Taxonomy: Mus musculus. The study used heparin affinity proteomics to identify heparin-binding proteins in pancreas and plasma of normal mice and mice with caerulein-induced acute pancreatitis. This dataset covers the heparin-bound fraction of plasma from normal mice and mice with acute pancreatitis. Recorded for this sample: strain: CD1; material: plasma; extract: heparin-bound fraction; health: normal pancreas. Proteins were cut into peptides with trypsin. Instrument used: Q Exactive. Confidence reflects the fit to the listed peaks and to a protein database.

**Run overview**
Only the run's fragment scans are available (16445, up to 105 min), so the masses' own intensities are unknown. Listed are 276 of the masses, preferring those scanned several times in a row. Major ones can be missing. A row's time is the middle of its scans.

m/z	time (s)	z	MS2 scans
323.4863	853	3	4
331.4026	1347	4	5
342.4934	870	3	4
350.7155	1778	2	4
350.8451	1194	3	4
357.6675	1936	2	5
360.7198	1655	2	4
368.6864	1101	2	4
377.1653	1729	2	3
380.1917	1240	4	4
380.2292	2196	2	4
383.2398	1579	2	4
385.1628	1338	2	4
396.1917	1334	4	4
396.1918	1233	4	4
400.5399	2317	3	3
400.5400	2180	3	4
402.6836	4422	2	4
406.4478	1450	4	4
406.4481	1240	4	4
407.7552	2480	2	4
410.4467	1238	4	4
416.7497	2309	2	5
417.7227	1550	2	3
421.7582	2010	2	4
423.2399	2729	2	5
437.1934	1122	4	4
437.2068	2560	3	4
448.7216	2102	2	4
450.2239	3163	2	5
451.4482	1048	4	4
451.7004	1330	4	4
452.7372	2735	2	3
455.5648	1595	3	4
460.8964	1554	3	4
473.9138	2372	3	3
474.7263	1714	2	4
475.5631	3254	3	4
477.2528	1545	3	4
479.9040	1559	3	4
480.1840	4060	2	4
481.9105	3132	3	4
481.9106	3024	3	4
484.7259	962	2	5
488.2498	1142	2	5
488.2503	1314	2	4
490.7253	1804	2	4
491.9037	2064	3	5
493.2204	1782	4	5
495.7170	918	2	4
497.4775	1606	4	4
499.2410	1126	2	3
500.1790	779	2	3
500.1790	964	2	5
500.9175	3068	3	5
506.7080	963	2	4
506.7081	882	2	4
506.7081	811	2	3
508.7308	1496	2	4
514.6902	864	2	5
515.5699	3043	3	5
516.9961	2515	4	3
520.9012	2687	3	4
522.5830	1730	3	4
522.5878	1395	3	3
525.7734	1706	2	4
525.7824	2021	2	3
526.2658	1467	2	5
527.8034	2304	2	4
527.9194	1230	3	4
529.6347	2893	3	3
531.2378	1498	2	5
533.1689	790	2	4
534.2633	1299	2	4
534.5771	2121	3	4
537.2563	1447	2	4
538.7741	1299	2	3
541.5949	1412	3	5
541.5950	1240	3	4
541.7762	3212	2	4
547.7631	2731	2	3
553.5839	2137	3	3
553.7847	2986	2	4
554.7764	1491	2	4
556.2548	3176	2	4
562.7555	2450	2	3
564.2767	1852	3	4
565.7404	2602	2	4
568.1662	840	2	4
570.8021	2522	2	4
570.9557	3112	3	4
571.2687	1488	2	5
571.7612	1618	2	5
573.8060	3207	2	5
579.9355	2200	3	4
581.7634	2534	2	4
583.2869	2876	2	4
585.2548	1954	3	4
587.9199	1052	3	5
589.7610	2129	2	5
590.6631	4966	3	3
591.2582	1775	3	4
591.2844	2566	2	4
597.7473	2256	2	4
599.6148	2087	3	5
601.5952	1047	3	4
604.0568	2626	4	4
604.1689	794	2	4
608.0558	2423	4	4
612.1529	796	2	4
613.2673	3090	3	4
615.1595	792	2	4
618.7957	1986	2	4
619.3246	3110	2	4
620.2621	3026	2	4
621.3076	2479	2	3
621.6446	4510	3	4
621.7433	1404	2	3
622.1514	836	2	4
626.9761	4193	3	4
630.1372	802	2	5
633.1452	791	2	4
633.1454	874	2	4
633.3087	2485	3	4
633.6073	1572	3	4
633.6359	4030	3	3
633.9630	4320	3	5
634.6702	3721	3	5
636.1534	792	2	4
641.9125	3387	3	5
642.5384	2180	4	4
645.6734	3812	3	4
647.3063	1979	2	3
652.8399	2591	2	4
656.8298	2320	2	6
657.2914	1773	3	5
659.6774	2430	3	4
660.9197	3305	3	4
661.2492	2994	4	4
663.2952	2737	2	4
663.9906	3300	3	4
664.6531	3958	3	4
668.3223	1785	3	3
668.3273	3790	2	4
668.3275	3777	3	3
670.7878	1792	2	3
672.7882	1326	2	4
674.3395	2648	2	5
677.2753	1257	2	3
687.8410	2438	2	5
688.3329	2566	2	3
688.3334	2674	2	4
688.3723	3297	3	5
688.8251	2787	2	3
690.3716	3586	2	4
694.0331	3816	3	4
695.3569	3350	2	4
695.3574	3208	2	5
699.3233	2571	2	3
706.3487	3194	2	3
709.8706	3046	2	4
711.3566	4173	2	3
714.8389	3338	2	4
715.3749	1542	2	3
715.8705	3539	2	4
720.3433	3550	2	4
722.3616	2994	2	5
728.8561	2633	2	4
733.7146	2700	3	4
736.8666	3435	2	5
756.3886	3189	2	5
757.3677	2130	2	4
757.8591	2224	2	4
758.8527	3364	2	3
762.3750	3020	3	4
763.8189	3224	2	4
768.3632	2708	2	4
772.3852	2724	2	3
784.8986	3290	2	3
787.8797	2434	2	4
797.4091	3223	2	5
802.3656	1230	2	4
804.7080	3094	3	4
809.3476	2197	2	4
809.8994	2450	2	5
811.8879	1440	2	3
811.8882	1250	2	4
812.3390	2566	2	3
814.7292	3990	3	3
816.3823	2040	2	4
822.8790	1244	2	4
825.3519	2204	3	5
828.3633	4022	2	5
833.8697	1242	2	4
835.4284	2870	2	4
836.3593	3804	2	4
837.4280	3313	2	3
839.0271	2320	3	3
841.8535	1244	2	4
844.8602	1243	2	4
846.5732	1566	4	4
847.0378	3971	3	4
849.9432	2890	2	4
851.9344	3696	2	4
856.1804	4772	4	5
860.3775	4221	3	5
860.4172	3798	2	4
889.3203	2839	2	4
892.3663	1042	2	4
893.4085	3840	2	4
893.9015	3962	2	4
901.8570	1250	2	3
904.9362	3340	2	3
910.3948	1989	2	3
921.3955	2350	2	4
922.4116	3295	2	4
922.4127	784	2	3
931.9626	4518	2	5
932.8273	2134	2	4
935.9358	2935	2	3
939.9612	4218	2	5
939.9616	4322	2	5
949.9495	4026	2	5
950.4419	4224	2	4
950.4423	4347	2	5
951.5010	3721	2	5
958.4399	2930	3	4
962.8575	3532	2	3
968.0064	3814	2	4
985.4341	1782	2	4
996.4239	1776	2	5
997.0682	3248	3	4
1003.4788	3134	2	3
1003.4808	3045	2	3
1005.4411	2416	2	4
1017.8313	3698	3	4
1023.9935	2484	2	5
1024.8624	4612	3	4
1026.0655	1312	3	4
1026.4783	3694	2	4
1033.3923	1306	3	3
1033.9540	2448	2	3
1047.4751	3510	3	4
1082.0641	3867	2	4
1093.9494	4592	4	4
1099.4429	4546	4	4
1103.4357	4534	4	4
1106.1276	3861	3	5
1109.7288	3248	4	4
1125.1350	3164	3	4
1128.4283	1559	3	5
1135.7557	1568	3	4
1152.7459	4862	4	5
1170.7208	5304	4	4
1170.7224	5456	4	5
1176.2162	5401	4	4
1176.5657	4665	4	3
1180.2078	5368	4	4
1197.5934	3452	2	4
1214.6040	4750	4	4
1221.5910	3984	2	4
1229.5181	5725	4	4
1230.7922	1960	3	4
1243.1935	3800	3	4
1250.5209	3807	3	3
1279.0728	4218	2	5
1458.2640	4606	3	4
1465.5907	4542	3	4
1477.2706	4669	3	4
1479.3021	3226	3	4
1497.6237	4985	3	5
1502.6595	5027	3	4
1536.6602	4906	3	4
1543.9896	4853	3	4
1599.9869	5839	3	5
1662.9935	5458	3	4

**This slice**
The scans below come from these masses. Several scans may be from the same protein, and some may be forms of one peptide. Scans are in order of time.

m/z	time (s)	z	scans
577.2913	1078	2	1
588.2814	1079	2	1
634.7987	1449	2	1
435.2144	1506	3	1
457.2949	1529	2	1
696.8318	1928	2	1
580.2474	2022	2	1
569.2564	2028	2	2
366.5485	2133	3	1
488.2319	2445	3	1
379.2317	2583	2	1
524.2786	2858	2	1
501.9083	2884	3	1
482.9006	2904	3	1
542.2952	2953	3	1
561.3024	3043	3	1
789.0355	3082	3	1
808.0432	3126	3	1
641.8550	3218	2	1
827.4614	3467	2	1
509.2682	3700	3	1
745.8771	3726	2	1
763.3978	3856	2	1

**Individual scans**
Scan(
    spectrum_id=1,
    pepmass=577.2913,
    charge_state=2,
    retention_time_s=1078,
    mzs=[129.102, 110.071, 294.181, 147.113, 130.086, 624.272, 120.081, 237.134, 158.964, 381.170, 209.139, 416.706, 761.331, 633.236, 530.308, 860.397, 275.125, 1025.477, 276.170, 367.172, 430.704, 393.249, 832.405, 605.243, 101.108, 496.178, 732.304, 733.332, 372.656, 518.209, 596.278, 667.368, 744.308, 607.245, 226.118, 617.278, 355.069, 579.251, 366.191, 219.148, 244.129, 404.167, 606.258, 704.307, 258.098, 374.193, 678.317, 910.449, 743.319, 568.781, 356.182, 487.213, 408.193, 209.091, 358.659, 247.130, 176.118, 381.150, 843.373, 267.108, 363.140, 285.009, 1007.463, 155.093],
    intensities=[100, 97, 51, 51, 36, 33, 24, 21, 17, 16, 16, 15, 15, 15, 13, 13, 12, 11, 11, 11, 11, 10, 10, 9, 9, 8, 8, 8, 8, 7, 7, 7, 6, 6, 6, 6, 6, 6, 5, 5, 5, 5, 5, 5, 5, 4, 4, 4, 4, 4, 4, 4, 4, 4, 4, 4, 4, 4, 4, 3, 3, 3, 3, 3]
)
Interpretation: KDNEHHVFK - high, 99%
From: Complement C2 (Gm20547, B8JJN0)
Labelled peaks: 147.113 [y1]; 294.181 [y2]; 393.249 [y3]; 530.308 [y4]; 667.368 [y5]; 910.449 [y7]; 1025.477 [y8]; 244.129 [b2]; 487.213 [b4]; 624.272 [b5]; 761.331 [b6]; 381.170 [b6^2]; 860.397 [b7]; 430.704 [b7^2]; 1007.463 [b8]; 129.102 [y1-18]; 130.086 [y1-17]; 276.170 [y2-18]; 226.118 [b2-18]; 606.258 [b5-18]; 607.245 [b5-17]; 743.319 [b6-18]; 744.308 [b6-17]; 372.656 [b6-17^2]; 843.373 [b7-17]; 101.108 [a1]; 596.278 [a5]; 733.332 [a6]; 832.405 [a7]; 568.781 [p-17^2]; 209.139 [internal HV-28]; 237.134 [internal HV]; 247.130 [internal HH-28]; 267.108 [internal EH]; 275.125 [internal HH]; 363.140 [internal NEH-18]; 374.193 [internal HHV]; 381.150 [internal NEH]; 404.167 [internal EHH]; 496.178 [internal DNEH]; 518.209 [internal NEHH]; 110.071 [Imm-H]; 120.081 [Imm-F]

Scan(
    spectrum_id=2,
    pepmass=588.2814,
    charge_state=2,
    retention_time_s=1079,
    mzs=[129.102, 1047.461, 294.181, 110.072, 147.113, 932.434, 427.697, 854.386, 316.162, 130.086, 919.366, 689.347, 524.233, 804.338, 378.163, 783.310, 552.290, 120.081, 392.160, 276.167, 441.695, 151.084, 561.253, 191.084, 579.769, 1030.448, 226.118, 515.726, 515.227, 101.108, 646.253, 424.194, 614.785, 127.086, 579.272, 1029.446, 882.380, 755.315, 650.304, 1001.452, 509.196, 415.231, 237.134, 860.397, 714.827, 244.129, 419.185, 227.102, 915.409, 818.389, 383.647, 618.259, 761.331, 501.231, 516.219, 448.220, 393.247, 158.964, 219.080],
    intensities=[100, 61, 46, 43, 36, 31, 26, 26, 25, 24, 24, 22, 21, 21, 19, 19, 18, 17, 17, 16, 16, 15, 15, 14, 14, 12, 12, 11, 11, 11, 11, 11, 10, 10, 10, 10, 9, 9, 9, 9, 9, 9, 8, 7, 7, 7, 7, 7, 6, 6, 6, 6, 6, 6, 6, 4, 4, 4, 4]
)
Relative to scan 1, this peptide measures about 21.98 Da heavier. The peaks in common include that scan's b2, y1, y2 and y3. Moved by the same mass, divided by the ion's charge: that scan's b4 to 509.196, b5 to 646.253, b6 to 783.310, b6^2 to 392.160, b7 to 882.380.
Interpretation: KDNEHHVFK with a sodium ion in place of a proton (+21.982 Da) (unlocalised) - fairly high, 90%
From: Complement C2 (Gm20547, B8JJN0)
Labelled peaks: 147.113 [y1]; 294.181 [y2]; 393.247 [y3]; 818.389 [y6]; 932.434 [y7]; 1047.461 [y8]; 524.233 [y8^2]; 244.129 [b2]; 509.196 [b4]; 646.253 [b5]; 783.310 [b6]; 392.160 [b6^2]; 882.380 [b7]; 441.695 [b7^2]; 1029.446 [b8]; 515.227 [b8^2]; 129.102 [y1-18]; 130.086 [y1-17]; 915.409 [y7-17]; 226.118 [b2-18]; 227.102 [b2-17]; 383.647 [b6-17^2]; 101.108 [a1]; 618.259 [a5]; 755.315 [a6]; 854.386 [a7]; 1001.452 [a8]; 579.272 [p-18^2]; 579.769 [p-17^2]; 237.134 [internal HV]; 110.072 [Imm-H]; 120.081 [Imm-F]; 515.726 [b8^2 M+1]; 1030.448 [b8 M+1]

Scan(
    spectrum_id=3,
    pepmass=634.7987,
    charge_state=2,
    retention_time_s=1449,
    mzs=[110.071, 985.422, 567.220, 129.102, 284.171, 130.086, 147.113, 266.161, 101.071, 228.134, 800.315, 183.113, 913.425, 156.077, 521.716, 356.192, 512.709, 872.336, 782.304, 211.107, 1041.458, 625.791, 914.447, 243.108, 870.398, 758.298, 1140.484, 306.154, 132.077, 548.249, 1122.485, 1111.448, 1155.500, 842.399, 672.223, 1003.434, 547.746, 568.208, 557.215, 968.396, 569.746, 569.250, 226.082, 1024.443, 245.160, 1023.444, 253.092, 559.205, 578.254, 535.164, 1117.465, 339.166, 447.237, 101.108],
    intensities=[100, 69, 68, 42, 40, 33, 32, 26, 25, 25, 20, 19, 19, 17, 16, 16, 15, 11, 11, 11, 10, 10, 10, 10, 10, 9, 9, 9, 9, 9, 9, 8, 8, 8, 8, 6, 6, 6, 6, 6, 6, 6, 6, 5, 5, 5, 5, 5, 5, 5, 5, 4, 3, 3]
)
Interpretation: LNQISYEDHK with a sodium ion in place of a proton (+21.982 Da) (unlocalised) - fairly high, 90%
From: Complement C2 (Gm20547, B8JJN0)
Labelled peaks: 147.113 [y1]; 284.171 [y2]; 800.315 [y6]; 1041.458 [y8]; 1155.500 [y9]; 578.254 [y9^2]; 228.134 [b2]; 356.192 [b3]; 870.398 [b7]; 985.422 [b8]; 1122.485 [b9]; 129.102 [y1-18]; 130.086 [y1-17]; 266.161 [y2-18]; 782.304 [y6-18]; 1023.444 [y8-18]; 569.250 [y9-18^2]; 569.746 [y9-17^2]; 211.107 [b2-17]; 339.166 [b3-17]; 968.396 [b8-17]; 842.399 [a7]; 625.791 [p-18^2]; 243.108 [internal NQ]; 253.092 [internal DH]; 101.071 [Imm-Q]; 101.108 [Imm-K]; 110.071 [Imm-H]; 1024.443 [y8-18 M+1]

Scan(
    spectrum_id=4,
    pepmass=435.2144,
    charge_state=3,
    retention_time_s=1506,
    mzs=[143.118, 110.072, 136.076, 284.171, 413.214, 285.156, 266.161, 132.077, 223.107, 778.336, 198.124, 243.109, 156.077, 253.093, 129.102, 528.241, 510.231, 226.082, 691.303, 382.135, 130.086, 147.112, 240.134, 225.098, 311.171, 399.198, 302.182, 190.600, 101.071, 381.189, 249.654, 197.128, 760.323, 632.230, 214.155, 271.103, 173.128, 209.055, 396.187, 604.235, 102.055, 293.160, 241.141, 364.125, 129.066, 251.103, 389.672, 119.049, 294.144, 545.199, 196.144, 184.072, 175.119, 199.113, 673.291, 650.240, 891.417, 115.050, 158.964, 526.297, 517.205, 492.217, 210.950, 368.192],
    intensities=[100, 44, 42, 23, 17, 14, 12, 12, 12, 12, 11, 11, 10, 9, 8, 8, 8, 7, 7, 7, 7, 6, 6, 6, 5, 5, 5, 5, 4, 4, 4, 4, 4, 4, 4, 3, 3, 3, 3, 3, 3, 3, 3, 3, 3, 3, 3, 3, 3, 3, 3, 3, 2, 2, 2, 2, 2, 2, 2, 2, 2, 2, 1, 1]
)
Interpretation: [Carbamidomethyl]-LNQISYEDHK - medium, 75%
From: Complement C2 (Gm20547, B8JJN0), if the peptide is right
Labelled peaks: 147.112 [y1]; 284.171 [y2]; 399.198 [y3]; 528.241 [y4]; 691.303 [y5]; 778.336 [y6]; 389.672 [y6^2]; 891.417 [y7]; 285.156 [b2]; 413.214 [b3]; 526.297 [b4]; 129.102 [y1-18]; 130.086 [y1-17]; 266.161 [y2-18]; 381.189 [y3-18]; 510.231 [y4-18]; 673.291 [y5-18]; 760.323 [y6-18]; 396.187 [b3-17]; 143.118 [a1]; 223.107 [internal SY-28]; 225.098 [internal DH-28]; 243.109 [internal NQ]; 251.103 [internal SY]; 253.093 [internal DH]; 364.125 [internal EDH-18]; 382.135 [internal EDH]; 545.199 [internal YEDH]; 101.071 [Imm-Q]; 102.055 [Imm-E]; 110.072 [Imm-H]; 136.076 [Imm-Y]

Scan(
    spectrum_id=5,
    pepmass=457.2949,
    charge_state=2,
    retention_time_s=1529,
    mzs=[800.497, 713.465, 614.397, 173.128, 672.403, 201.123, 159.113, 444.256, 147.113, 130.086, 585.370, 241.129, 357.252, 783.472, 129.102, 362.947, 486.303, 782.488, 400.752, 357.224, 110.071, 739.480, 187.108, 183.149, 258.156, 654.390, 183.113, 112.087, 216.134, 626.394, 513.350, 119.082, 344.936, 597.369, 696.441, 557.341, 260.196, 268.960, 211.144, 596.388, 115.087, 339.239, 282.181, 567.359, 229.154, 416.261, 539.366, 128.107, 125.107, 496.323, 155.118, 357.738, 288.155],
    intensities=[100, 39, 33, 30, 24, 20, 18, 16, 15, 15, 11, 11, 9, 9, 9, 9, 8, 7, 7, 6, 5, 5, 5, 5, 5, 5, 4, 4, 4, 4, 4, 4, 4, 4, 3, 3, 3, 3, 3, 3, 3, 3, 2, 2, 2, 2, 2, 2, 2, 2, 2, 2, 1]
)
Interpretation: ISVTRPLK - high, 99%
From: Complement C2 (Gm20547, B8JJN0)
Labelled peaks: 147.113 [y1]; 260.196 [y2]; 357.252 [y3]; 513.350 [y4]; 614.397 [y5]; 713.465 [y6]; 800.497 [y7]; 400.752 [y7^2]; 201.123 [b2]; 557.341 [b5]; 654.390 [b6]; 129.102 [y1-18]; 130.086 [y1-17]; 339.239 [y3-18]; 496.323 [y4-17]; 596.388 [y5-18]; 597.369 [y5-17]; 696.441 [y6-17]; 782.488 [y7-18]; 783.472 [y7-17]; 183.113 [b2-18]; 282.181 [b3-18]; 173.128 [a2]; 626.394 [a6]; 159.113 [internal SV-28]; 183.149 [internal PL-28]; 187.108 [internal SV]; 211.144 [internal PL]; 258.156 [internal TR]; 288.155 [internal SVT]; 357.224 [internal VTR]; 444.256 [internal SVTR]; 112.087 [Imm-R-17]

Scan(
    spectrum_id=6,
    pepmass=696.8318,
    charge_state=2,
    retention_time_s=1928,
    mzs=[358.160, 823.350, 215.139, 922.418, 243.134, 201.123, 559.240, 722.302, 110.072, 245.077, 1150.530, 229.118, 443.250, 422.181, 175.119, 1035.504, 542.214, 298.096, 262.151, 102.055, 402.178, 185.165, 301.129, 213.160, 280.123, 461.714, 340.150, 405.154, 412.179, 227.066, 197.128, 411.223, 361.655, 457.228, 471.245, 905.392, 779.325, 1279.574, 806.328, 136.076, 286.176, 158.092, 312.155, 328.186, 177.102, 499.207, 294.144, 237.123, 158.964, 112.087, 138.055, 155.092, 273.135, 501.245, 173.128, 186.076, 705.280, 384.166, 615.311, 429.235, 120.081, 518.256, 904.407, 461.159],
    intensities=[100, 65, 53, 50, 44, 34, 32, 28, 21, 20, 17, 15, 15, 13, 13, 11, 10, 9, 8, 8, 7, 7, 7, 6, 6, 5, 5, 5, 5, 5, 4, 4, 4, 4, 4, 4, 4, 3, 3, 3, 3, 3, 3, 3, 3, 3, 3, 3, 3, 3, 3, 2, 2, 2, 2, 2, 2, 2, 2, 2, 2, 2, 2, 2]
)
Interpretation: LEDIVTYHC[Carbamidomethyl]SR - high, 99%
From: Complement C2 (Gm20547, B8JJN0)
Labelled peaks: 175.119 [y1]; 262.151 [y2]; 422.181 [y3]; 559.240 [y4]; 722.302 [y5]; 361.655 [y5^2]; 823.350 [y6]; 412.179 [y6^2]; 922.418 [y7]; 461.714 [y7^2]; 1035.504 [y8]; 518.256 [y8^2]; 1150.530 [y9]; 1279.574 [y10]; 243.134 [b2]; 358.160 [b3]; 471.245 [b4]; 158.092 [y1-17]; 405.154 [y3-17]; 542.214 [y4-17]; 705.280 [y5-17]; 806.328 [y6-17]; 904.407 [y7-18]; 905.392 [y7-17]; 340.150 [b3-18]; 215.139 [a2]; 443.250 [a4]; 173.128 [internal VT-28]; 185.165 [internal IV-28]; 201.123 [internal VT]; 213.160 [internal IV]; 227.066 [internal ED-18]; 229.118 [internal DI]; 245.077 [internal ED]; 273.135 [internal YH-28]; 298.096 [internal HC[Carbamidomethyl]]; 301.129 [internal YH]; 328.186 [internal DIV]; 384.166 [internal TYH-18]; 402.178 [internal TYH]; 429.235 [internal DIVT]; 457.228 [internal EDIV]; 461.159 [internal YHC[Carbamidomethyl]]; 501.245 [internal VTYH]; 102.055 [Imm-E]; 110.072 [Imm-H]; 112.087 [Imm-R-17]; 136.076 [Imm-Y]

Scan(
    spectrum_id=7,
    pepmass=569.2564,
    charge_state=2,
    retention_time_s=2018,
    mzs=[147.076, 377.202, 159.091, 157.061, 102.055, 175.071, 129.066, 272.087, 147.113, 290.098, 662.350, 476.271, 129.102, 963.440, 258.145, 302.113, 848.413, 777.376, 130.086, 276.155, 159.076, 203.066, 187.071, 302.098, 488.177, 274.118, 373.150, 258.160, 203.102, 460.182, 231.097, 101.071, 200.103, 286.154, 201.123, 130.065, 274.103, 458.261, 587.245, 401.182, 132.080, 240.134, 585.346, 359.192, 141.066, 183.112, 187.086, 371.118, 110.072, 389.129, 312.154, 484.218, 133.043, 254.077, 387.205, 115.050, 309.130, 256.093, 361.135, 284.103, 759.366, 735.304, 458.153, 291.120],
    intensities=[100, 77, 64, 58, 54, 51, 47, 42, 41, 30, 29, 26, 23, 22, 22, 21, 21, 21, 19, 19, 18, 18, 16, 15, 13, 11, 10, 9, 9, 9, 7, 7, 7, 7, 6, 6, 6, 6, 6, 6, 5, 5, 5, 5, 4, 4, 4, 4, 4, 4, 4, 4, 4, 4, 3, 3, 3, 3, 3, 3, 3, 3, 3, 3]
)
Interpretation: SSDADWVTEK - high, 99%
From: Complement C2 (Gm20547, B8JJN0)
Labelled peaks: 147.113 [y1]; 276.155 [y2]; 377.202 [y3]; 476.271 [y4]; 662.350 [y5]; 777.376 [y6]; 848.413 [y7]; 963.440 [y8]; 175.071 [b2]; 290.098 [b3]; 361.135 [b4]; 129.102 [y1-18]; 130.086 [y1-17]; 258.145 [y2-18]; 359.192 [y3-18]; 458.261 [y4-18]; 759.366 [y6-18]; 157.061 [b2-18]; 272.087 [b3-18]; 458.153 [b5-18]; 147.076 [a2]; 159.076 [internal DA-28]; 183.112 [internal VT-18]; 187.071 [internal DA]; 201.123 [internal VT]; 203.066 [internal SD]; 203.102 [internal TE-28]; 231.097 [internal TE]; 256.093 [internal SDA-18]; 258.160 [internal WV-28]; 274.103 [internal SDA]; 274.118 [internal DW-28]; 286.154 [internal WV]; 302.098 [internal DAD]; 302.113 [internal DW]; 373.150 [internal ADW]; 387.205 [internal WVT]; 389.129 [internal SDAD]; 401.182 [internal DWV]; 488.177 [internal DADW]; 102.055 [Imm-E]; 159.091 [Imm-W]

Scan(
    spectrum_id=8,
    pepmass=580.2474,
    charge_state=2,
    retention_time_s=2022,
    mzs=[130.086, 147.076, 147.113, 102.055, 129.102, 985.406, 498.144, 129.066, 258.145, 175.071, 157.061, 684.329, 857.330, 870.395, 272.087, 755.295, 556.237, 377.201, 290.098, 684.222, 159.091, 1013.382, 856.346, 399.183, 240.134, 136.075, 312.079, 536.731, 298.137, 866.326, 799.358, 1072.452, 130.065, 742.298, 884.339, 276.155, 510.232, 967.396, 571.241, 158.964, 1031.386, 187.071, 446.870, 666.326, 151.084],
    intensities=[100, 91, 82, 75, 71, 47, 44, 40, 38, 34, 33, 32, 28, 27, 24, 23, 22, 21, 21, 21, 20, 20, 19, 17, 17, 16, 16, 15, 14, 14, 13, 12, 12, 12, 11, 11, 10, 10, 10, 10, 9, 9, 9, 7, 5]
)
Compared with scan 7, the neutral mass is about 21.98 Da heavier. Shared peaks include scan 7's b2, b3, y1, y2 and y3. Shifted by that mass: that scan's y6 to 799.358, y7 to 870.395.
Interpretation: SSDADWVTEK with a sodium ion in place of a proton (+21.982 Da); the site is not settled - fairly high, 90%
From: Complement C2 (Gm20547, B8JJN0)
Labelled peaks: 147.113 [y1]; 276.155 [y2]; 377.201 [y3]; 799.358 [y6]; 870.395 [y7]; 1072.452 [y9]; 536.731 [y9^2]; 175.071 [b2]; 290.098 [b3]; 498.144 [b5]; 684.222 [b6]; 884.339 [b8]; 1013.382 [b9]; 129.102 [y1-18]; 130.086 [y1-17]; 258.145 [y2-18]; 157.061 [b2-18]; 272.087 [b3-18]; 866.326 [b8-18]; 147.076 [a2]; 856.346 [a8]; 571.241 [p-18^2]; 187.071 [internal DA]; 102.055 [Imm-E]; 159.091 [Imm-W]

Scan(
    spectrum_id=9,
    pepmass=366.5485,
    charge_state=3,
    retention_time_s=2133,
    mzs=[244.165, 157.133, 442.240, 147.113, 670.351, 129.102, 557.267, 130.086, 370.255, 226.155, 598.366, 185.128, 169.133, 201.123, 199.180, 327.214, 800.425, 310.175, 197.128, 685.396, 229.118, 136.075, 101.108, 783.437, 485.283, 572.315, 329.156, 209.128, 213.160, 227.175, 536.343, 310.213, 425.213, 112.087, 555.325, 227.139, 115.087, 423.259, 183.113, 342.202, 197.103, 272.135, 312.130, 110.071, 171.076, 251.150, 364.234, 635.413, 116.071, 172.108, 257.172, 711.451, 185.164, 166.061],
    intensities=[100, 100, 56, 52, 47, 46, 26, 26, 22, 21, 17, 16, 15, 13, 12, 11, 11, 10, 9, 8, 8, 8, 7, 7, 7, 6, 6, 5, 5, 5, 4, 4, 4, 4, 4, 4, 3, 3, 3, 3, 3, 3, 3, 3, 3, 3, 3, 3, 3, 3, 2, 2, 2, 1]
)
Interpretation: ALLDIGRDPK - fairly high, 90%
From: Complement C2 (Gm20547, B8JJN0)
Labelled peaks: 147.113 [y1]; 244.165 [y2]; 572.315 [y5]; 685.396 [y6]; 800.425 [y7]; 185.128 [b2]; 129.102 [y1-18]; 130.086 [y1-17]; 226.155 [y2-18]; 227.139 [y2-17]; 157.133 [a2]; 199.180 [internal LL-28]; 201.123 [internal LD-28]; 227.175 [internal LL]; 229.118 [internal LD]; 272.135 [internal RD]; 327.214 [internal IGR]; 329.156 [internal GRD]; 342.202 [internal LLD]; 442.240 [internal DIGR]; 101.108 [Imm-K]; 112.087 [Imm-R-17]

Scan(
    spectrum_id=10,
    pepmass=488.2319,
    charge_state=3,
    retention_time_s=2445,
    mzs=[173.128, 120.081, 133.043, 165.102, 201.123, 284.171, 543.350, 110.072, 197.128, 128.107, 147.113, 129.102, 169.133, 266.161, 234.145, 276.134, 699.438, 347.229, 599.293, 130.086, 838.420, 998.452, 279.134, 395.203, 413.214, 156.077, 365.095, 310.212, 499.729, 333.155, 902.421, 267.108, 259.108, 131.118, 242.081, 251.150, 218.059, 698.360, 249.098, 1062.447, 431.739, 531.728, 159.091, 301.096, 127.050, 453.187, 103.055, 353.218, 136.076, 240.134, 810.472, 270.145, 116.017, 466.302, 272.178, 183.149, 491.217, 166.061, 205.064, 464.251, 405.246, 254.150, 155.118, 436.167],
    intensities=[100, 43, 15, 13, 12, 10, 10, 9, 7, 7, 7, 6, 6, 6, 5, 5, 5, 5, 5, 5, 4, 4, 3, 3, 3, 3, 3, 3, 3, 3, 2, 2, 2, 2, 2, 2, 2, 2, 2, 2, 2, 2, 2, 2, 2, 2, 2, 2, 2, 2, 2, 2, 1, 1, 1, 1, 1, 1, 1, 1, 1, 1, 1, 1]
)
Interpretation: SLSLC[Carbamidomethyl]GM[Oxidation]VWEHK - high, 99%
From: Complement C2 (Gm20547, B8JJN0)
Labelled peaks: 147.113 [y1]; 284.171 [y2]; 413.214 [y3]; 599.293 [y4]; 698.360 [y5]; 902.421 [y7]; 1062.447 [y8]; 531.728 [y8^2]; 201.123 [b2]; 129.102 [y1-18]; 130.086 [y1-17]; 266.161 [y2-18]; 395.203 [y3-18]; 838.420 [y7-64]; 998.452 [y8-64]; 499.729 [y8-64^2]; 270.145 [b3-18]; 173.128 [a2]; 205.064 [internal GM[Oxidation]]; 218.059 [internal C[Carbamidomethyl]G]; 249.098 [internal EH-18]; 267.108 [internal EH]; 365.095 [internal C[Carbamidomethyl]GM[Oxidation]]; 453.187 [internal WEH]; 110.072 [Imm-H]; 133.043 [Imm-C(cam)]; 159.091 [Imm-W]

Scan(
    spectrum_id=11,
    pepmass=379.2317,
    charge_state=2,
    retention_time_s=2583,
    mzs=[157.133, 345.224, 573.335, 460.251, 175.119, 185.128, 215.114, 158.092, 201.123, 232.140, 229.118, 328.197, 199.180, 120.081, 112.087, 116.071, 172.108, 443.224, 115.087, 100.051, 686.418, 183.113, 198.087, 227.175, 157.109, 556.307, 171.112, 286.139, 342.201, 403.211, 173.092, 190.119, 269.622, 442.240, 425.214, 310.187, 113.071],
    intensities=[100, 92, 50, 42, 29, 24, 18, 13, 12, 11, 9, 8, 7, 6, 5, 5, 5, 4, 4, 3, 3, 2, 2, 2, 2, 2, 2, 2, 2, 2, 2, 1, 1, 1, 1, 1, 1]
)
Against scan 9, this peptide measures about 340.17 Da lighter. Recurring here: that scan's b2. Moved by the same mass: scan 9's y5 to 232.140 (y2 here), y6 to 345.224 (y3 here), y7 to 460.251 (y4 here).
Interpretation: ALLDIGR - high, 99%
From: Complement C2 (Gm20547, B8JJN0)
Labelled peaks: 175.119 [y1]; 232.140 [y2]; 345.224 [y3]; 460.251 [y4]; 573.335 [y5]; 686.418 [y6]; 185.128 [b2]; 157.109 [y1-18]; 158.092 [y1-17]; 215.114 [y2-17]; 328.197 [y3-17]; 442.240 [y4-18]; 443.224 [y4-17]; 556.307 [y5-17]; 157.133 [a2]; 171.112 [internal IG]; 199.180 [internal LL-28]; 201.123 [internal LD-28]; 227.175 [internal LL]; 229.118 [internal LD]; 286.139 [internal DIG]; 342.201 [internal LLD]; 112.087 [Imm-R-17]

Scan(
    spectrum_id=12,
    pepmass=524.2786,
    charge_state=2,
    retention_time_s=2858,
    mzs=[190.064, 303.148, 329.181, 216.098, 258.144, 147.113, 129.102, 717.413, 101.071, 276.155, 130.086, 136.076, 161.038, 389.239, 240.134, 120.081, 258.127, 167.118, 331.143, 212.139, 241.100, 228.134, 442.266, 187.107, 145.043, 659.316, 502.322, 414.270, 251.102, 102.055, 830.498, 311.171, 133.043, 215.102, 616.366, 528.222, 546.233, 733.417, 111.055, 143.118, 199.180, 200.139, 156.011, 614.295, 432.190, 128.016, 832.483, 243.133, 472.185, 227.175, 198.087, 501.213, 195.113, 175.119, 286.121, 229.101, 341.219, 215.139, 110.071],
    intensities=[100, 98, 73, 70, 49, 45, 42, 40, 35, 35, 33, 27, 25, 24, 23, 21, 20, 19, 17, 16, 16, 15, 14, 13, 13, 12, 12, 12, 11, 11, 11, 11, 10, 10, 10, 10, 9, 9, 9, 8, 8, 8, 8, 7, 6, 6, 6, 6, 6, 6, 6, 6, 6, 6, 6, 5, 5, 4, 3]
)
Interpretation: [Carbamidomethyl]-C[Carbamidomethyl]LTNLIEK - medium, 75%
From: Complement C2 (Gm20547, B8JJN0), if the peptide is right
Labelled peaks: 147.113 [y1]; 276.155 [y2]; 389.239 [y3]; 502.322 [y4]; 616.366 [y5]; 717.413 [y6]; 830.498 [y7]; 331.143 [b2]; 432.190 [b3]; 546.233 [b4]; 659.316 [b5]; 129.102 [y1-18]; 130.086 [y1-17]; 258.144 [y2-18]; 528.222 [b4-18]; 190.064 [a1]; 303.148 [a2]; 198.087 [internal TN-18]; 199.180 [internal LI-28]; 200.139 [internal NL-28]; 215.139 [internal LT]; 216.098 [internal TN]; 227.175 [internal LI]; 228.134 [internal NL]; 243.133 [internal IE]; 311.171 [internal LTN-18]; 329.181 [internal LTN]; 341.219 [internal NLI]; 442.266 [internal LTNL]; 102.055 [Imm-E]; 133.043 [Imm-C(cam)]

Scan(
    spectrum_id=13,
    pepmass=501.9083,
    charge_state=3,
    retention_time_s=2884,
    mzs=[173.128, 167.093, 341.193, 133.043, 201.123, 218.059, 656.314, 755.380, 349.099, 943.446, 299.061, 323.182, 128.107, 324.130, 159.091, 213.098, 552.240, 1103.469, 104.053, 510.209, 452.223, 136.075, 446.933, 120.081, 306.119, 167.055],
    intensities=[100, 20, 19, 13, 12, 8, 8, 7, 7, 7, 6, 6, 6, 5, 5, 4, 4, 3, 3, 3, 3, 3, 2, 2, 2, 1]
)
Relative to scan 10, the neutral mass is about 41.03 Da heavier. Shared peaks include that scan's b2. Shifted by that mass, divided by the ion's charge: that scan's y7 to 943.446, y8 to 1103.469, y8^2 to 552.240.
Interpretation: SLSLC[Carbamidomethyl]GMVWEH[Carbamidomethyl]K - medium, 70%
From: Complement C2 (Gm20547, B8JJN0), if the peptide is right
Labelled peaks: 341.193 [y2]; 656.314 [y4]; 755.380 [y5]; 943.446 [y7]; 1103.469 [y8]; 552.240 [y8^2]; 201.123 [b2]; 323.182 [y2-18]; 452.223 [y3-18]; 173.128 [a2]; 218.059 [internal C[Carbamidomethyl]G]; 306.119 [internal EH[Carbamidomethyl]-18]; 324.130 [internal EH[Carbamidomethyl]]; 349.099 [internal C[Carbamidomethyl]GM]; 510.209 [internal WEH[Carbamidomethyl]]; 104.053 [Imm-M]; 133.043 [Imm-C(cam)]; 159.091 [Imm-W]

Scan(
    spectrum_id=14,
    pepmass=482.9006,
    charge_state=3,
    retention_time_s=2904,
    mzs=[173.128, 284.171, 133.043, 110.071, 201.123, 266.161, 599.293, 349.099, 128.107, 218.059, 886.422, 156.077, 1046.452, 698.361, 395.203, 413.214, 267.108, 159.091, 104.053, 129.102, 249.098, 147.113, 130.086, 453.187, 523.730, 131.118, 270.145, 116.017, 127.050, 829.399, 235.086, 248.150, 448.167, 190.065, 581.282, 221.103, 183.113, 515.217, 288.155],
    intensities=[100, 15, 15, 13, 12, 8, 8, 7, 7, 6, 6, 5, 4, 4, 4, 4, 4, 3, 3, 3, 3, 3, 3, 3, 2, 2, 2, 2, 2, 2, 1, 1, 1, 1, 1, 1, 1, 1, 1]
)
Relative to scan 10, the neutral mass is about 15.99 Da lighter. The peaks in common include that scan's b2, y1, y2, y3, y4 and y5. Moved by the same mass, divided by the ion's charge: that scan's y7 to 886.422, y8 to 1046.452, y8^2 to 523.730.
Interpretation: SLSLC[Carbamidomethyl]GMVWEHK - high, 99%
From: Complement C2 (Gm20547, B8JJN0)
Labelled peaks: 147.113 [y1]; 284.171 [y2]; 413.214 [y3]; 599.293 [y4]; 698.361 [y5]; 829.399 [y6]; 886.422 [y7]; 1046.452 [y8]; 523.730 [y8^2]; 201.123 [b2]; 288.155 [b3]; 129.102 [y1-18]; 130.086 [y1-17]; 266.161 [y2-18]; 395.203 [y3-18]; 581.282 [y4-18]; 515.217 [y8-17^2]; 183.113 [b2-18]; 270.145 [b3-18]; 173.128 [a2]; 190.065 [internal C[Carbamidomethyl]G-28]; 218.059 [internal C[Carbamidomethyl]G]; 249.098 [internal EH-18]; 267.108 [internal EH]; 349.099 [internal C[Carbamidomethyl]GM]; 448.167 [internal C[Carbamidomethyl]GMV]; 453.187 [internal WEH]; 104.053 [Imm-M]; 110.071 [Imm-H]; 133.043 [Imm-C(cam)]; 159.091 [Imm-W]

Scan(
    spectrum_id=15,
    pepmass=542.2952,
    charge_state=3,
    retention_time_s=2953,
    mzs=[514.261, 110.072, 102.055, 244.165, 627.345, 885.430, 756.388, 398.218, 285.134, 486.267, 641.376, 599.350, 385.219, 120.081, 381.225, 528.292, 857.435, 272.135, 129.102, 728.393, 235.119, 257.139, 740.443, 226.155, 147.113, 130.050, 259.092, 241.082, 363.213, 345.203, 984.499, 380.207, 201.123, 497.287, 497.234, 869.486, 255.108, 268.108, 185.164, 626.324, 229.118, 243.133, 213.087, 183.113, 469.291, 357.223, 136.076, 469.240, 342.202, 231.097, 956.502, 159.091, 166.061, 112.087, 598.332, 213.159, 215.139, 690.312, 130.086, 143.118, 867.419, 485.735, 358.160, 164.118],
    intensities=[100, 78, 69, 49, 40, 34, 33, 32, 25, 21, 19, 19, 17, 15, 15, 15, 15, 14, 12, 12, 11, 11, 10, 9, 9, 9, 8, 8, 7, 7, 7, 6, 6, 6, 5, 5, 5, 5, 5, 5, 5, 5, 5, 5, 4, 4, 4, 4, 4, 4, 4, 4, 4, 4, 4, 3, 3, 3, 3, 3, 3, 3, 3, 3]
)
Interpretation: RDLEIEEVLFHPK - high, 99%
From: Complement C2 (Gm20547, B8JJN0)
Labelled peaks: 147.113 [y1]; 244.165 [y2]; 381.225 [y3]; 528.292 [y4]; 641.376 [y5]; 740.443 [y6]; 869.486 [y7]; 272.135 [b2]; 385.219 [b3]; 514.261 [b4]; 627.345 [b5]; 756.388 [b6]; 885.430 [b7]; 984.499 [b8]; 129.102 [y1-18]; 130.086 [y1-17]; 226.155 [y2-18]; 363.213 [y3-18]; 255.108 [b2-17]; 497.234 [b4-17]; 867.419 [b7-18]; 357.223 [a3]; 486.267 [a4]; 599.350 [a5]; 728.393 [a6]; 857.435 [a7]; 956.502 [a8]; 185.164 [internal VL-28]; 201.123 [internal DL-28]; 213.159 [internal VL]; 215.139 [internal LE-28]; 229.118 [internal DL]; 231.097 [internal EE-28]; 235.119 [internal HP]; 241.082 [internal EE-18]; 243.133 [internal LE]; 257.139 [internal FH-28]; 259.092 [internal EE]; 285.134 [internal FH]; 342.202 [internal EVL]; 358.160 [internal DLE]; 398.218 [internal LFH]; 497.287 [internal VLFH]; 102.055 [Imm-E]; 110.072 [Imm-H]; 112.087 [Imm-R-17]; 120.081 [Imm-F]

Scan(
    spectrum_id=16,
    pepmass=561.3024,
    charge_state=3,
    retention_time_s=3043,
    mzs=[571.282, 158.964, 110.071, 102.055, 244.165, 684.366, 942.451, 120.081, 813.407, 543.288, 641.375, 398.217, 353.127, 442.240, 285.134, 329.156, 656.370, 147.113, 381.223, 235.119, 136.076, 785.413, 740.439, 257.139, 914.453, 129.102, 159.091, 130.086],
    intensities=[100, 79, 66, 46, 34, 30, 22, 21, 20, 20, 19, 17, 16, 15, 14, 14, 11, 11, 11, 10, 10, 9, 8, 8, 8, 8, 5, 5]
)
Relative to scan 15, the neutral mass is about 57.02 Da heavier. Recurring here: that scan's y1, y2, y3, y5 and y6. Shifted by that mass: scan 15's b2 to 329.156, b3 to 442.240, b4 to 571.282, b5 to 684.366, b6 to 813.407.
Interpretation: [Carbamidomethyl]-RDLEIEEVLFHPK - medium, 70%
From: Complement C2 (Gm20547, B8JJN0), if the peptide is right
Labelled peaks: 147.113 [y1]; 244.165 [y2]; 381.223 [y3]; 641.375 [y5]; 740.439 [y6]; 329.156 [b2]; 442.240 [b3]; 571.282 [b4]; 684.366 [b5]; 813.407 [b6]; 942.451 [b7]; 129.102 [y1-18]; 130.086 [y1-17]; 543.288 [a4]; 656.370 [a5]; 785.413 [a6]; 914.453 [a7]; 235.119 [internal HP]; 257.139 [internal FH-28]; 285.134 [internal FH]; 398.217 [internal LFH]; 102.055 [Imm-E]; 110.071 [Imm-H]; 120.081 [Imm-F]

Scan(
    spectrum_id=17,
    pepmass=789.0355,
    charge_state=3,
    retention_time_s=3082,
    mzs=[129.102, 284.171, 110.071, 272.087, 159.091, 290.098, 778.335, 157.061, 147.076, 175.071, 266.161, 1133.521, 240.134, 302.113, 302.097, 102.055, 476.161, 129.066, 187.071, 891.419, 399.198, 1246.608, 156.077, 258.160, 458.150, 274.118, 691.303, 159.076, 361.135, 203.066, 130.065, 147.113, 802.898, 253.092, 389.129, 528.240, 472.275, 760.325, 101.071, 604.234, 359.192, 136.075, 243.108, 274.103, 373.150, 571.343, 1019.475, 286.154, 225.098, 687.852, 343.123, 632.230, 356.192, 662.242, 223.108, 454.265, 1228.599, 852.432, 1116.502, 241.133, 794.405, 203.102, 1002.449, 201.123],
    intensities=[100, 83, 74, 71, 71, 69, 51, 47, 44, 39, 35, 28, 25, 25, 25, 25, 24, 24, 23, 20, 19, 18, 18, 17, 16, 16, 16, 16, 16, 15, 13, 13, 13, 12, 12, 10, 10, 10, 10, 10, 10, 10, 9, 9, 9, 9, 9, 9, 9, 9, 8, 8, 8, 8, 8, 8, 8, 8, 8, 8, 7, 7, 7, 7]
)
Compared with scan 7, the neutral mass is about 1227.59 Da heavier. The peaks in common include that scan's b2, b3, b4 and y1.
Interpretation: SSDADWVTEKLNQISYEDHK - high, 99%
From: Complement C2 (Gm20547, B8JJN0)
Labelled peaks: 147.113 [y1]; 284.171 [y2]; 399.198 [y3]; 528.240 [y4]; 691.303 [y5]; 778.335 [y6]; 891.419 [y7]; 1019.475 [y8]; 1133.521 [y9]; 1246.608 [y10]; 687.852 [y11^2]; 802.898 [y13^2]; 852.432 [y14^2]; 175.071 [b2]; 290.098 [b3]; 361.135 [b4]; 476.161 [b5]; 662.242 [b6]; 129.102 [y1-18]; 266.161 [y2-18]; 760.325 [y6-18]; 1002.449 [y8-17]; 1116.502 [y9-17]; 1228.599 [y10-18]; 157.061 [b2-18]; 272.087 [b3-18]; 343.123 [b4-18]; 458.150 [b5-18]; 147.076 [a2]; 159.076 [internal DA-28]; 187.071 [internal DA]; 201.123 [internal VT]; 203.066 [internal SD]; 225.098 [internal DH-28]; 243.108 [internal NQ]; 253.092 [internal DH]; 258.160 [internal WV-28]; 274.103 [internal SDA]; 274.118 [internal DW-28]; 286.154 [internal WV]; 302.097 [internal DAD]; 302.113 [internal DW]; 356.192 [internal LNQ]; 359.192 [internal TEK]; 373.150 [internal ADW]; 389.129 [internal SDAD]; 472.275 [internal TEKL]; 101.071 [Imm-Q]; 102.055 [Imm-E]; 110.071 [Imm-H]; 136.075 [Imm-Y]; 159.091 [Imm-W]

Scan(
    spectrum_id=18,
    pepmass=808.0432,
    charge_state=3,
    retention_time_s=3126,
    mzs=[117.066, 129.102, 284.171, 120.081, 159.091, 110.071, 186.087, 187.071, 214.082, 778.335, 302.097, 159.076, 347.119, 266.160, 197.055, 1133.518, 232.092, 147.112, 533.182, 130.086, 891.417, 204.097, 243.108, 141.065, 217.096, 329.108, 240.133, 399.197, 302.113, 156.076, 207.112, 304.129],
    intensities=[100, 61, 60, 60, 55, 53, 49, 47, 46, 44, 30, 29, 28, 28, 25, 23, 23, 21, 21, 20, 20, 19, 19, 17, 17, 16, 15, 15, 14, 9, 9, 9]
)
Interpretation: [Carbamidomethyl]-SSDADWVTEKLNQISYEDHK - low, 40%
From: Complement C2 (Gm20547, B8JJN0), if the peptide is right
Labelled peaks: 147.112 [y1]; 284.171 [y2]; 399.197 [y3]; 778.335 [y6]; 891.417 [y7]; 1133.518 [y9]; 232.092 [b2]; 347.119 [b3]; 533.182 [b5]; 129.102 [y1-18]; 130.086 [y1-17]; 266.160 [y2-18]; 214.082 [b2-18]; 329.108 [b3-18]; 117.066 [a1]; 204.097 [a2]; 159.076 [internal DA-28]; 187.071 [internal DA]; 243.108 [internal NQ]; 302.097 [internal DAD]; 302.113 [internal DW]; 110.071 [Imm-H]; 159.091 [Imm-W]

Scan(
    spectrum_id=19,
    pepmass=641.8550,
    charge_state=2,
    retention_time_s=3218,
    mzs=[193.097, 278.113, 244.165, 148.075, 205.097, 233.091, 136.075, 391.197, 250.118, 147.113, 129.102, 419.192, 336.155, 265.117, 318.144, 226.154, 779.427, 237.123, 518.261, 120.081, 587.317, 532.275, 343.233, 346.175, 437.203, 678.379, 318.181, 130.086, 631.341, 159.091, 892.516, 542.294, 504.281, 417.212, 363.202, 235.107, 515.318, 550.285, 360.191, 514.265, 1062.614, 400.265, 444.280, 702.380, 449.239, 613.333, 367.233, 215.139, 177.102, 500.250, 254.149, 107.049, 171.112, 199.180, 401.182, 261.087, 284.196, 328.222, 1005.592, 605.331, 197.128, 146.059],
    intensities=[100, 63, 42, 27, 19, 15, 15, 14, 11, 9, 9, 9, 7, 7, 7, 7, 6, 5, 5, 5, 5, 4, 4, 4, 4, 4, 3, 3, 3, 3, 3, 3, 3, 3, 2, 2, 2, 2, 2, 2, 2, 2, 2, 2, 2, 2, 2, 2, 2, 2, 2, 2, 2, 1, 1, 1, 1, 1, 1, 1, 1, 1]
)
Interpretation: [Carbamidomethyl]-YGLLTYATVPK - fairly high, 90%
From: Complement C2 (Gm20547, B8JJN0)
Labelled peaks: 147.113 [y1]; 244.165 [y2]; 343.233 [y3]; 444.280 [y4]; 515.318 [y5]; 678.379 [y6]; 779.427 [y7]; 892.516 [y8]; 1005.592 [y9]; 1062.614 [y10]; 278.113 [b2]; 391.197 [b3]; 504.281 [b4]; 605.331 [b5]; 129.102 [y1-18]; 130.086 [y1-17]; 226.154 [y2-18]; 587.317 [b5-18]; 193.097 [a1]; 250.118 [a2]; 363.202 [a3]; 171.112 [internal GL]; 197.128 [internal VP]; 215.139 [internal LT]; 235.107 [internal YA]; 237.123 [internal TY-28]; 265.117 [internal TY]; 284.196 [internal GLL]; 318.144 [internal TYA-18]; 328.222 [internal LLT]; 336.155 [internal TYA]; 437.203 [internal TYAT]; 449.239 [internal LTYA]; 136.075 [Imm-Y]

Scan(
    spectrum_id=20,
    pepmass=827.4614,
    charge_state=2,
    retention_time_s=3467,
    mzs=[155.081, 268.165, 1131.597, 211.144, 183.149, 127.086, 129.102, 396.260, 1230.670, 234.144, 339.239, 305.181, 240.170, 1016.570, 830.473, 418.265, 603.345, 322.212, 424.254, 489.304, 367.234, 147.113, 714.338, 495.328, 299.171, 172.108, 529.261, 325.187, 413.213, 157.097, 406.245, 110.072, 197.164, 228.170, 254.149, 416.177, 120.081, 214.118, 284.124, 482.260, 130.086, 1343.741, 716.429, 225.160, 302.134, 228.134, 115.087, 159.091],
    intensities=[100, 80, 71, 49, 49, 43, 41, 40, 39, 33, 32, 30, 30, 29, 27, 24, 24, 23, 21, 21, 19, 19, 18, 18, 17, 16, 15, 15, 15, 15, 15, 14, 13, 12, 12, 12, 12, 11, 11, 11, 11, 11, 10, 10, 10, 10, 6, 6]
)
Interpretation: GVGPLVDSVNINALASK - high, 99%
From: Complement C2 (Gm20547, B8JJN0)
Labelled peaks: 147.113 [y1]; 234.144 [y2]; 305.181 [y3]; 418.265 [y4]; 489.304 [y5]; 603.345 [y6]; 716.429 [y7]; 830.473 [y8]; 1016.570 [y10]; 1131.597 [y11]; 1230.670 [y12]; 1343.741 [y13]; 157.097 [b2]; 214.118 [b3]; 424.254 [b5]; 130.086 [y1-17]; 406.245 [b5-18]; 129.102 [a2]; 396.260 [a5]; 254.149 [internal VGP]; 268.165 [internal GPL]; 284.124 [internal VDS-18]; 299.171 [internal INA]; 302.134 [internal VDS]; 367.234 [internal VGPL]; 413.213 [internal NINA]; 416.177 [internal DSVN]

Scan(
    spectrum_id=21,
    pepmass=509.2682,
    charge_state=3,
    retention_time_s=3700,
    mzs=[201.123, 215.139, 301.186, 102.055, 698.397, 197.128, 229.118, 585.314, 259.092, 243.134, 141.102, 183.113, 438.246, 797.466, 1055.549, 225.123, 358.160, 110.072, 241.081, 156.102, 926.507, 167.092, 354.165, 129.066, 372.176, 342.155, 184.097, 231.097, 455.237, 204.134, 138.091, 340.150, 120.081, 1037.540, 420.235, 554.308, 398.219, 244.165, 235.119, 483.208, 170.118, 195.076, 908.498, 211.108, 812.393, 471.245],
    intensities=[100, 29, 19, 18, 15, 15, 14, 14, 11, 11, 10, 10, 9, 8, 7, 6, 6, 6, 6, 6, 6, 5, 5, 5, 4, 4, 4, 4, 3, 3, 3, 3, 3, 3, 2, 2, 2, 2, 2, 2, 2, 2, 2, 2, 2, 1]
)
Interpretation: DLEIEEVLFHPK[Carbamidomethyl] - low, 55% or DLEIEEVLFH[Carbamidomethyl]PK - very low, 15%
From: Complement C2 (Gm20547, B8JJN0), if the peptide is right
Labelled peaks (best match): 204.134 [y1]; 301.186 [y2]; 438.246 [y3]; 585.314 [y4]; 698.397 [y5]; 797.466 [y6]; 926.507 [y7]; 1055.549 [y8]; 229.118 [b2]; 358.160 [b3]; 471.245 [b4]; 420.235 [y3-18]; 908.498 [y7-18]; 1037.540 [y8-18]; 211.108 [b2-18]; 340.150 [b3-18]; 201.123 [a2]; 215.139 [internal LE-28]; 225.123 [internal LE-18]; 231.097 [internal EE-28]; 235.119 [internal HP]; 241.081 [internal EE-18]; 243.134 [internal LE]; 259.092 [internal EE]; 354.165 [internal EIE-18]; 372.176 [internal EIE]; 398.219 [internal LFH]; 102.055 [Imm-E]; 110.072 [Imm-H]; 120.081 [Imm-F]

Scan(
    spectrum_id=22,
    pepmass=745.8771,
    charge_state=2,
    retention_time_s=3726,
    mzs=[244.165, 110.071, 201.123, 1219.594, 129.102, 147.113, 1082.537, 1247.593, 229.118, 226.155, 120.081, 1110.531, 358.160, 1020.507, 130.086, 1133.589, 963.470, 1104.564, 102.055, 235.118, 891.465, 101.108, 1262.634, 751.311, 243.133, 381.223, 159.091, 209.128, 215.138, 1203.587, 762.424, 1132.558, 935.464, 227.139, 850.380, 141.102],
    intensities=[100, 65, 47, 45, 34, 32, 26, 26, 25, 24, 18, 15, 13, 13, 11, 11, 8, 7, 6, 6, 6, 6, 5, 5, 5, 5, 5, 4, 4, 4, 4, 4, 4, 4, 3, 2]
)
Compared with scan 15, the neutral mass is about 134.12 Da lighter. The peaks in common include that scan's y1, y2 and y3. Moved by the same mass: scan 15's b7 to 751.311 (b6 here), b8 to 850.380 (b7 here).
Interpretation: DLEIEEVLFHPK with a sodium ion in place of a proton (+21.982 Da); the site is not settled - fairly high, 90%
From: Complement C2 (Gm20547, B8JJN0)
Labelled peaks: 147.113 [y1]; 244.165 [y2]; 381.223 [y3]; 891.465 [y7]; 1020.507 [y8]; 1133.589 [y9]; 1262.634 [y10]; 229.118 [b2]; 358.160 [b3]; 751.311 [b6]; 850.380 [b7]; 963.470 [b8]; 1110.531 [b9]; 1247.593 [b10]; 129.102 [y1-18]; 130.086 [y1-17]; 226.155 [y2-18]; 227.139 [y2-17]; 201.123 [a2]; 935.464 [a8]; 1082.537 [a9]; 1219.594 [a10]; 215.138 [internal LE-28]; 235.118 [internal HP]; 243.133 [internal LE]; 101.108 [Imm-K]; 102.055 [Imm-E]; 110.071 [Imm-H]; 120.081 [Imm-F]

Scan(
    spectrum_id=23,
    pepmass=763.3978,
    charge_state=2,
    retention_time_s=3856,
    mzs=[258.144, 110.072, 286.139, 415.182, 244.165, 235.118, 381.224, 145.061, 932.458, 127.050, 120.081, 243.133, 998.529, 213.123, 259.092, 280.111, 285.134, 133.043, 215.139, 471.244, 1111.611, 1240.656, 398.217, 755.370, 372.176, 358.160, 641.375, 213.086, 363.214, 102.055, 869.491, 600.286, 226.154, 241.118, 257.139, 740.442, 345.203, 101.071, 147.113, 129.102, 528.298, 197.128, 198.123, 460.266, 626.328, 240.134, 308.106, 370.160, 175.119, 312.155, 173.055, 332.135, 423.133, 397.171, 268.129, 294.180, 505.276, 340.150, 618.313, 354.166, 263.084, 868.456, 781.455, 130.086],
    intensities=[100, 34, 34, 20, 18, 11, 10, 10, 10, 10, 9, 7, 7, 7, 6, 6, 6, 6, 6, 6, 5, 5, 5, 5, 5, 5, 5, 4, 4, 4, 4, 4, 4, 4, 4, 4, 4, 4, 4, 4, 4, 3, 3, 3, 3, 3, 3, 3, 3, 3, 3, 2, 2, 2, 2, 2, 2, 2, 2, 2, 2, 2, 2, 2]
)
Against scan 22, this peptide measures about 35.04 Da heavier. Shared peaks include that scan's y1, y2 and y3.
Interpretation: [Carbamidomethyl]-DLEIEEVLFHPK - medium, 80% or D[Carbamidomethyl]LEIEEVLFHPK - very low, 10%
From: Complement C2 (Gm20547, B8JJN0)
Labelled peaks (best match): 147.113 [y1]; 244.165 [y2]; 381.224 [y3]; 641.375 [y5]; 740.442 [y6]; 869.491 [y7]; 998.529 [y8]; 1111.611 [y9]; 1240.656 [y10]; 173.055 [b1]; 286.139 [b2]; 415.182 [b3]; 129.102 [y1-18]; 130.086 [y1-17]; 226.154 [y2-18]; 363.214 [y3-18]; 268.129 [b2-18]; 397.171 [b3-18]; 145.061 [a1]; 258.144 [a2]; 215.139 [internal LE-28]; 235.118 [internal HP]; 243.133 [internal LE]; 257.139 [internal FH-28]; 259.092 [internal EE]; 285.134 [internal FH]; 340.150 [internal EEV-18]; 354.166 [internal EIE-18]; 358.160 [internal EEV]; 372.176 [internal EIE]; 398.217 [internal LFH]; 471.244 [internal IEEV]; 102.055 [Imm-E]; 110.072 [Imm-H]; 120.081 [Imm-F]

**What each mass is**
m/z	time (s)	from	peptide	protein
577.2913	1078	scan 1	KDNEHHVFK	Complement C2 (B8JJN0)
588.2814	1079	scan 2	KDNEHHVFK, carrying a sodium ion in place of a proton (+21.982 Da) at an undetermined site	Complement C2 (B8JJN0)
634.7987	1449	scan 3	LNQISYEDHK + a sodium ion in place of a proton (+21.982 Da) (site open)	Complement C2 (B8JJN0)
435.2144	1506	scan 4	[Carbamidomethyl]-LNQISYEDHK (uncertain)	Complement C2 (B8JJN0), if the peptide is right
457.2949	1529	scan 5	ISVTRPLK	Complement C2 (B8JJN0)
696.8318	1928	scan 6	LEDIVTYHC[Carbamidomethyl]SR	Complement C2 (B8JJN0)
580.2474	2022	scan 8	SSDADWVTEK, carrying a sodium ion in place of a proton (+21.982 Da) at an undetermined site	Complement C2 (B8JJN0)
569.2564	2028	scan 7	SSDADWVTEK	Complement C2 (B8JJN0)
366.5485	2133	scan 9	ALLDIGRDPK	Complement C2 (B8JJN0)
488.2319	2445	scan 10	SLSLC[Carbamidomethyl]GM[Oxidation]VWEHK	Complement C2 (B8JJN0)
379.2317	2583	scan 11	ALLDIGR	Complement C2 (B8JJN0)
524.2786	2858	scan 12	[Carbamidomethyl]-C[Carbamidomethyl]LTNLIEK (uncertain)	Complement C2 (B8JJN0), if the peptide is right
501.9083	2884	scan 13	SLSLC[Carbamidomethyl]GMVWEH[Carbamidomethyl]K (uncertain)	Complement C2 (B8JJN0), if the peptide is right
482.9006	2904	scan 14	SLSLC[Carbamidomethyl]GMVWEHK	Complement C2 (B8JJN0)
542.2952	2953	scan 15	RDLEIEEVLFHPK	Complement C2 (B8JJN0)
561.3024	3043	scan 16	[Carbamidomethyl]-RDLEIEEVLFHPK (uncertain)	Complement C2 (B8JJN0), if the peptide is right
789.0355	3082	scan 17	SSDADWVTEKLNQISYEDHK	Complement C2 (B8JJN0)
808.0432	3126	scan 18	[Carbamidomethyl]-SSDADWVTEKLNQISYEDHK (only a guess)	Complement C2 (B8JJN0), if the peptide is right
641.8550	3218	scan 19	[Carbamidomethyl]-YGLLTYATVPK	Complement C2 (B8JJN0)
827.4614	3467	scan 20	GVGPLVDSVNINALASK	Complement C2 (B8JJN0)
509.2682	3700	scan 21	DLEIEEVLFHPK[Carbamidomethyl] (uncertain)	Complement C2 (B8JJN0), if the peptide is right
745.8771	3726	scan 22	DLEIEEVLFHPK + a sodium ion in place of a proton (+21.982 Da) (site open)	Complement C2 (B8JJN0)
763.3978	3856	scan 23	[Carbamidomethyl]-DLEIEEVLFHPK (site uncertain)	Complement C2 (B8JJN0)

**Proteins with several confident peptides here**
- Scans 1, 2, 3, 5, 6, 7, 8, 9, 10, 11, 14, 15, 17, 19, 20, 22 and 23: 13 peptides of Complement C2 (Gm20547, B8JJN0). These scans cover residues 695-705, 821-831, 841-860, 919-928, 941-966, 986-997, 1011-1018 and 1058-1070 of its 1276 residues. Scans 4, 12, 13, 16, 18 and 21 may belong here too.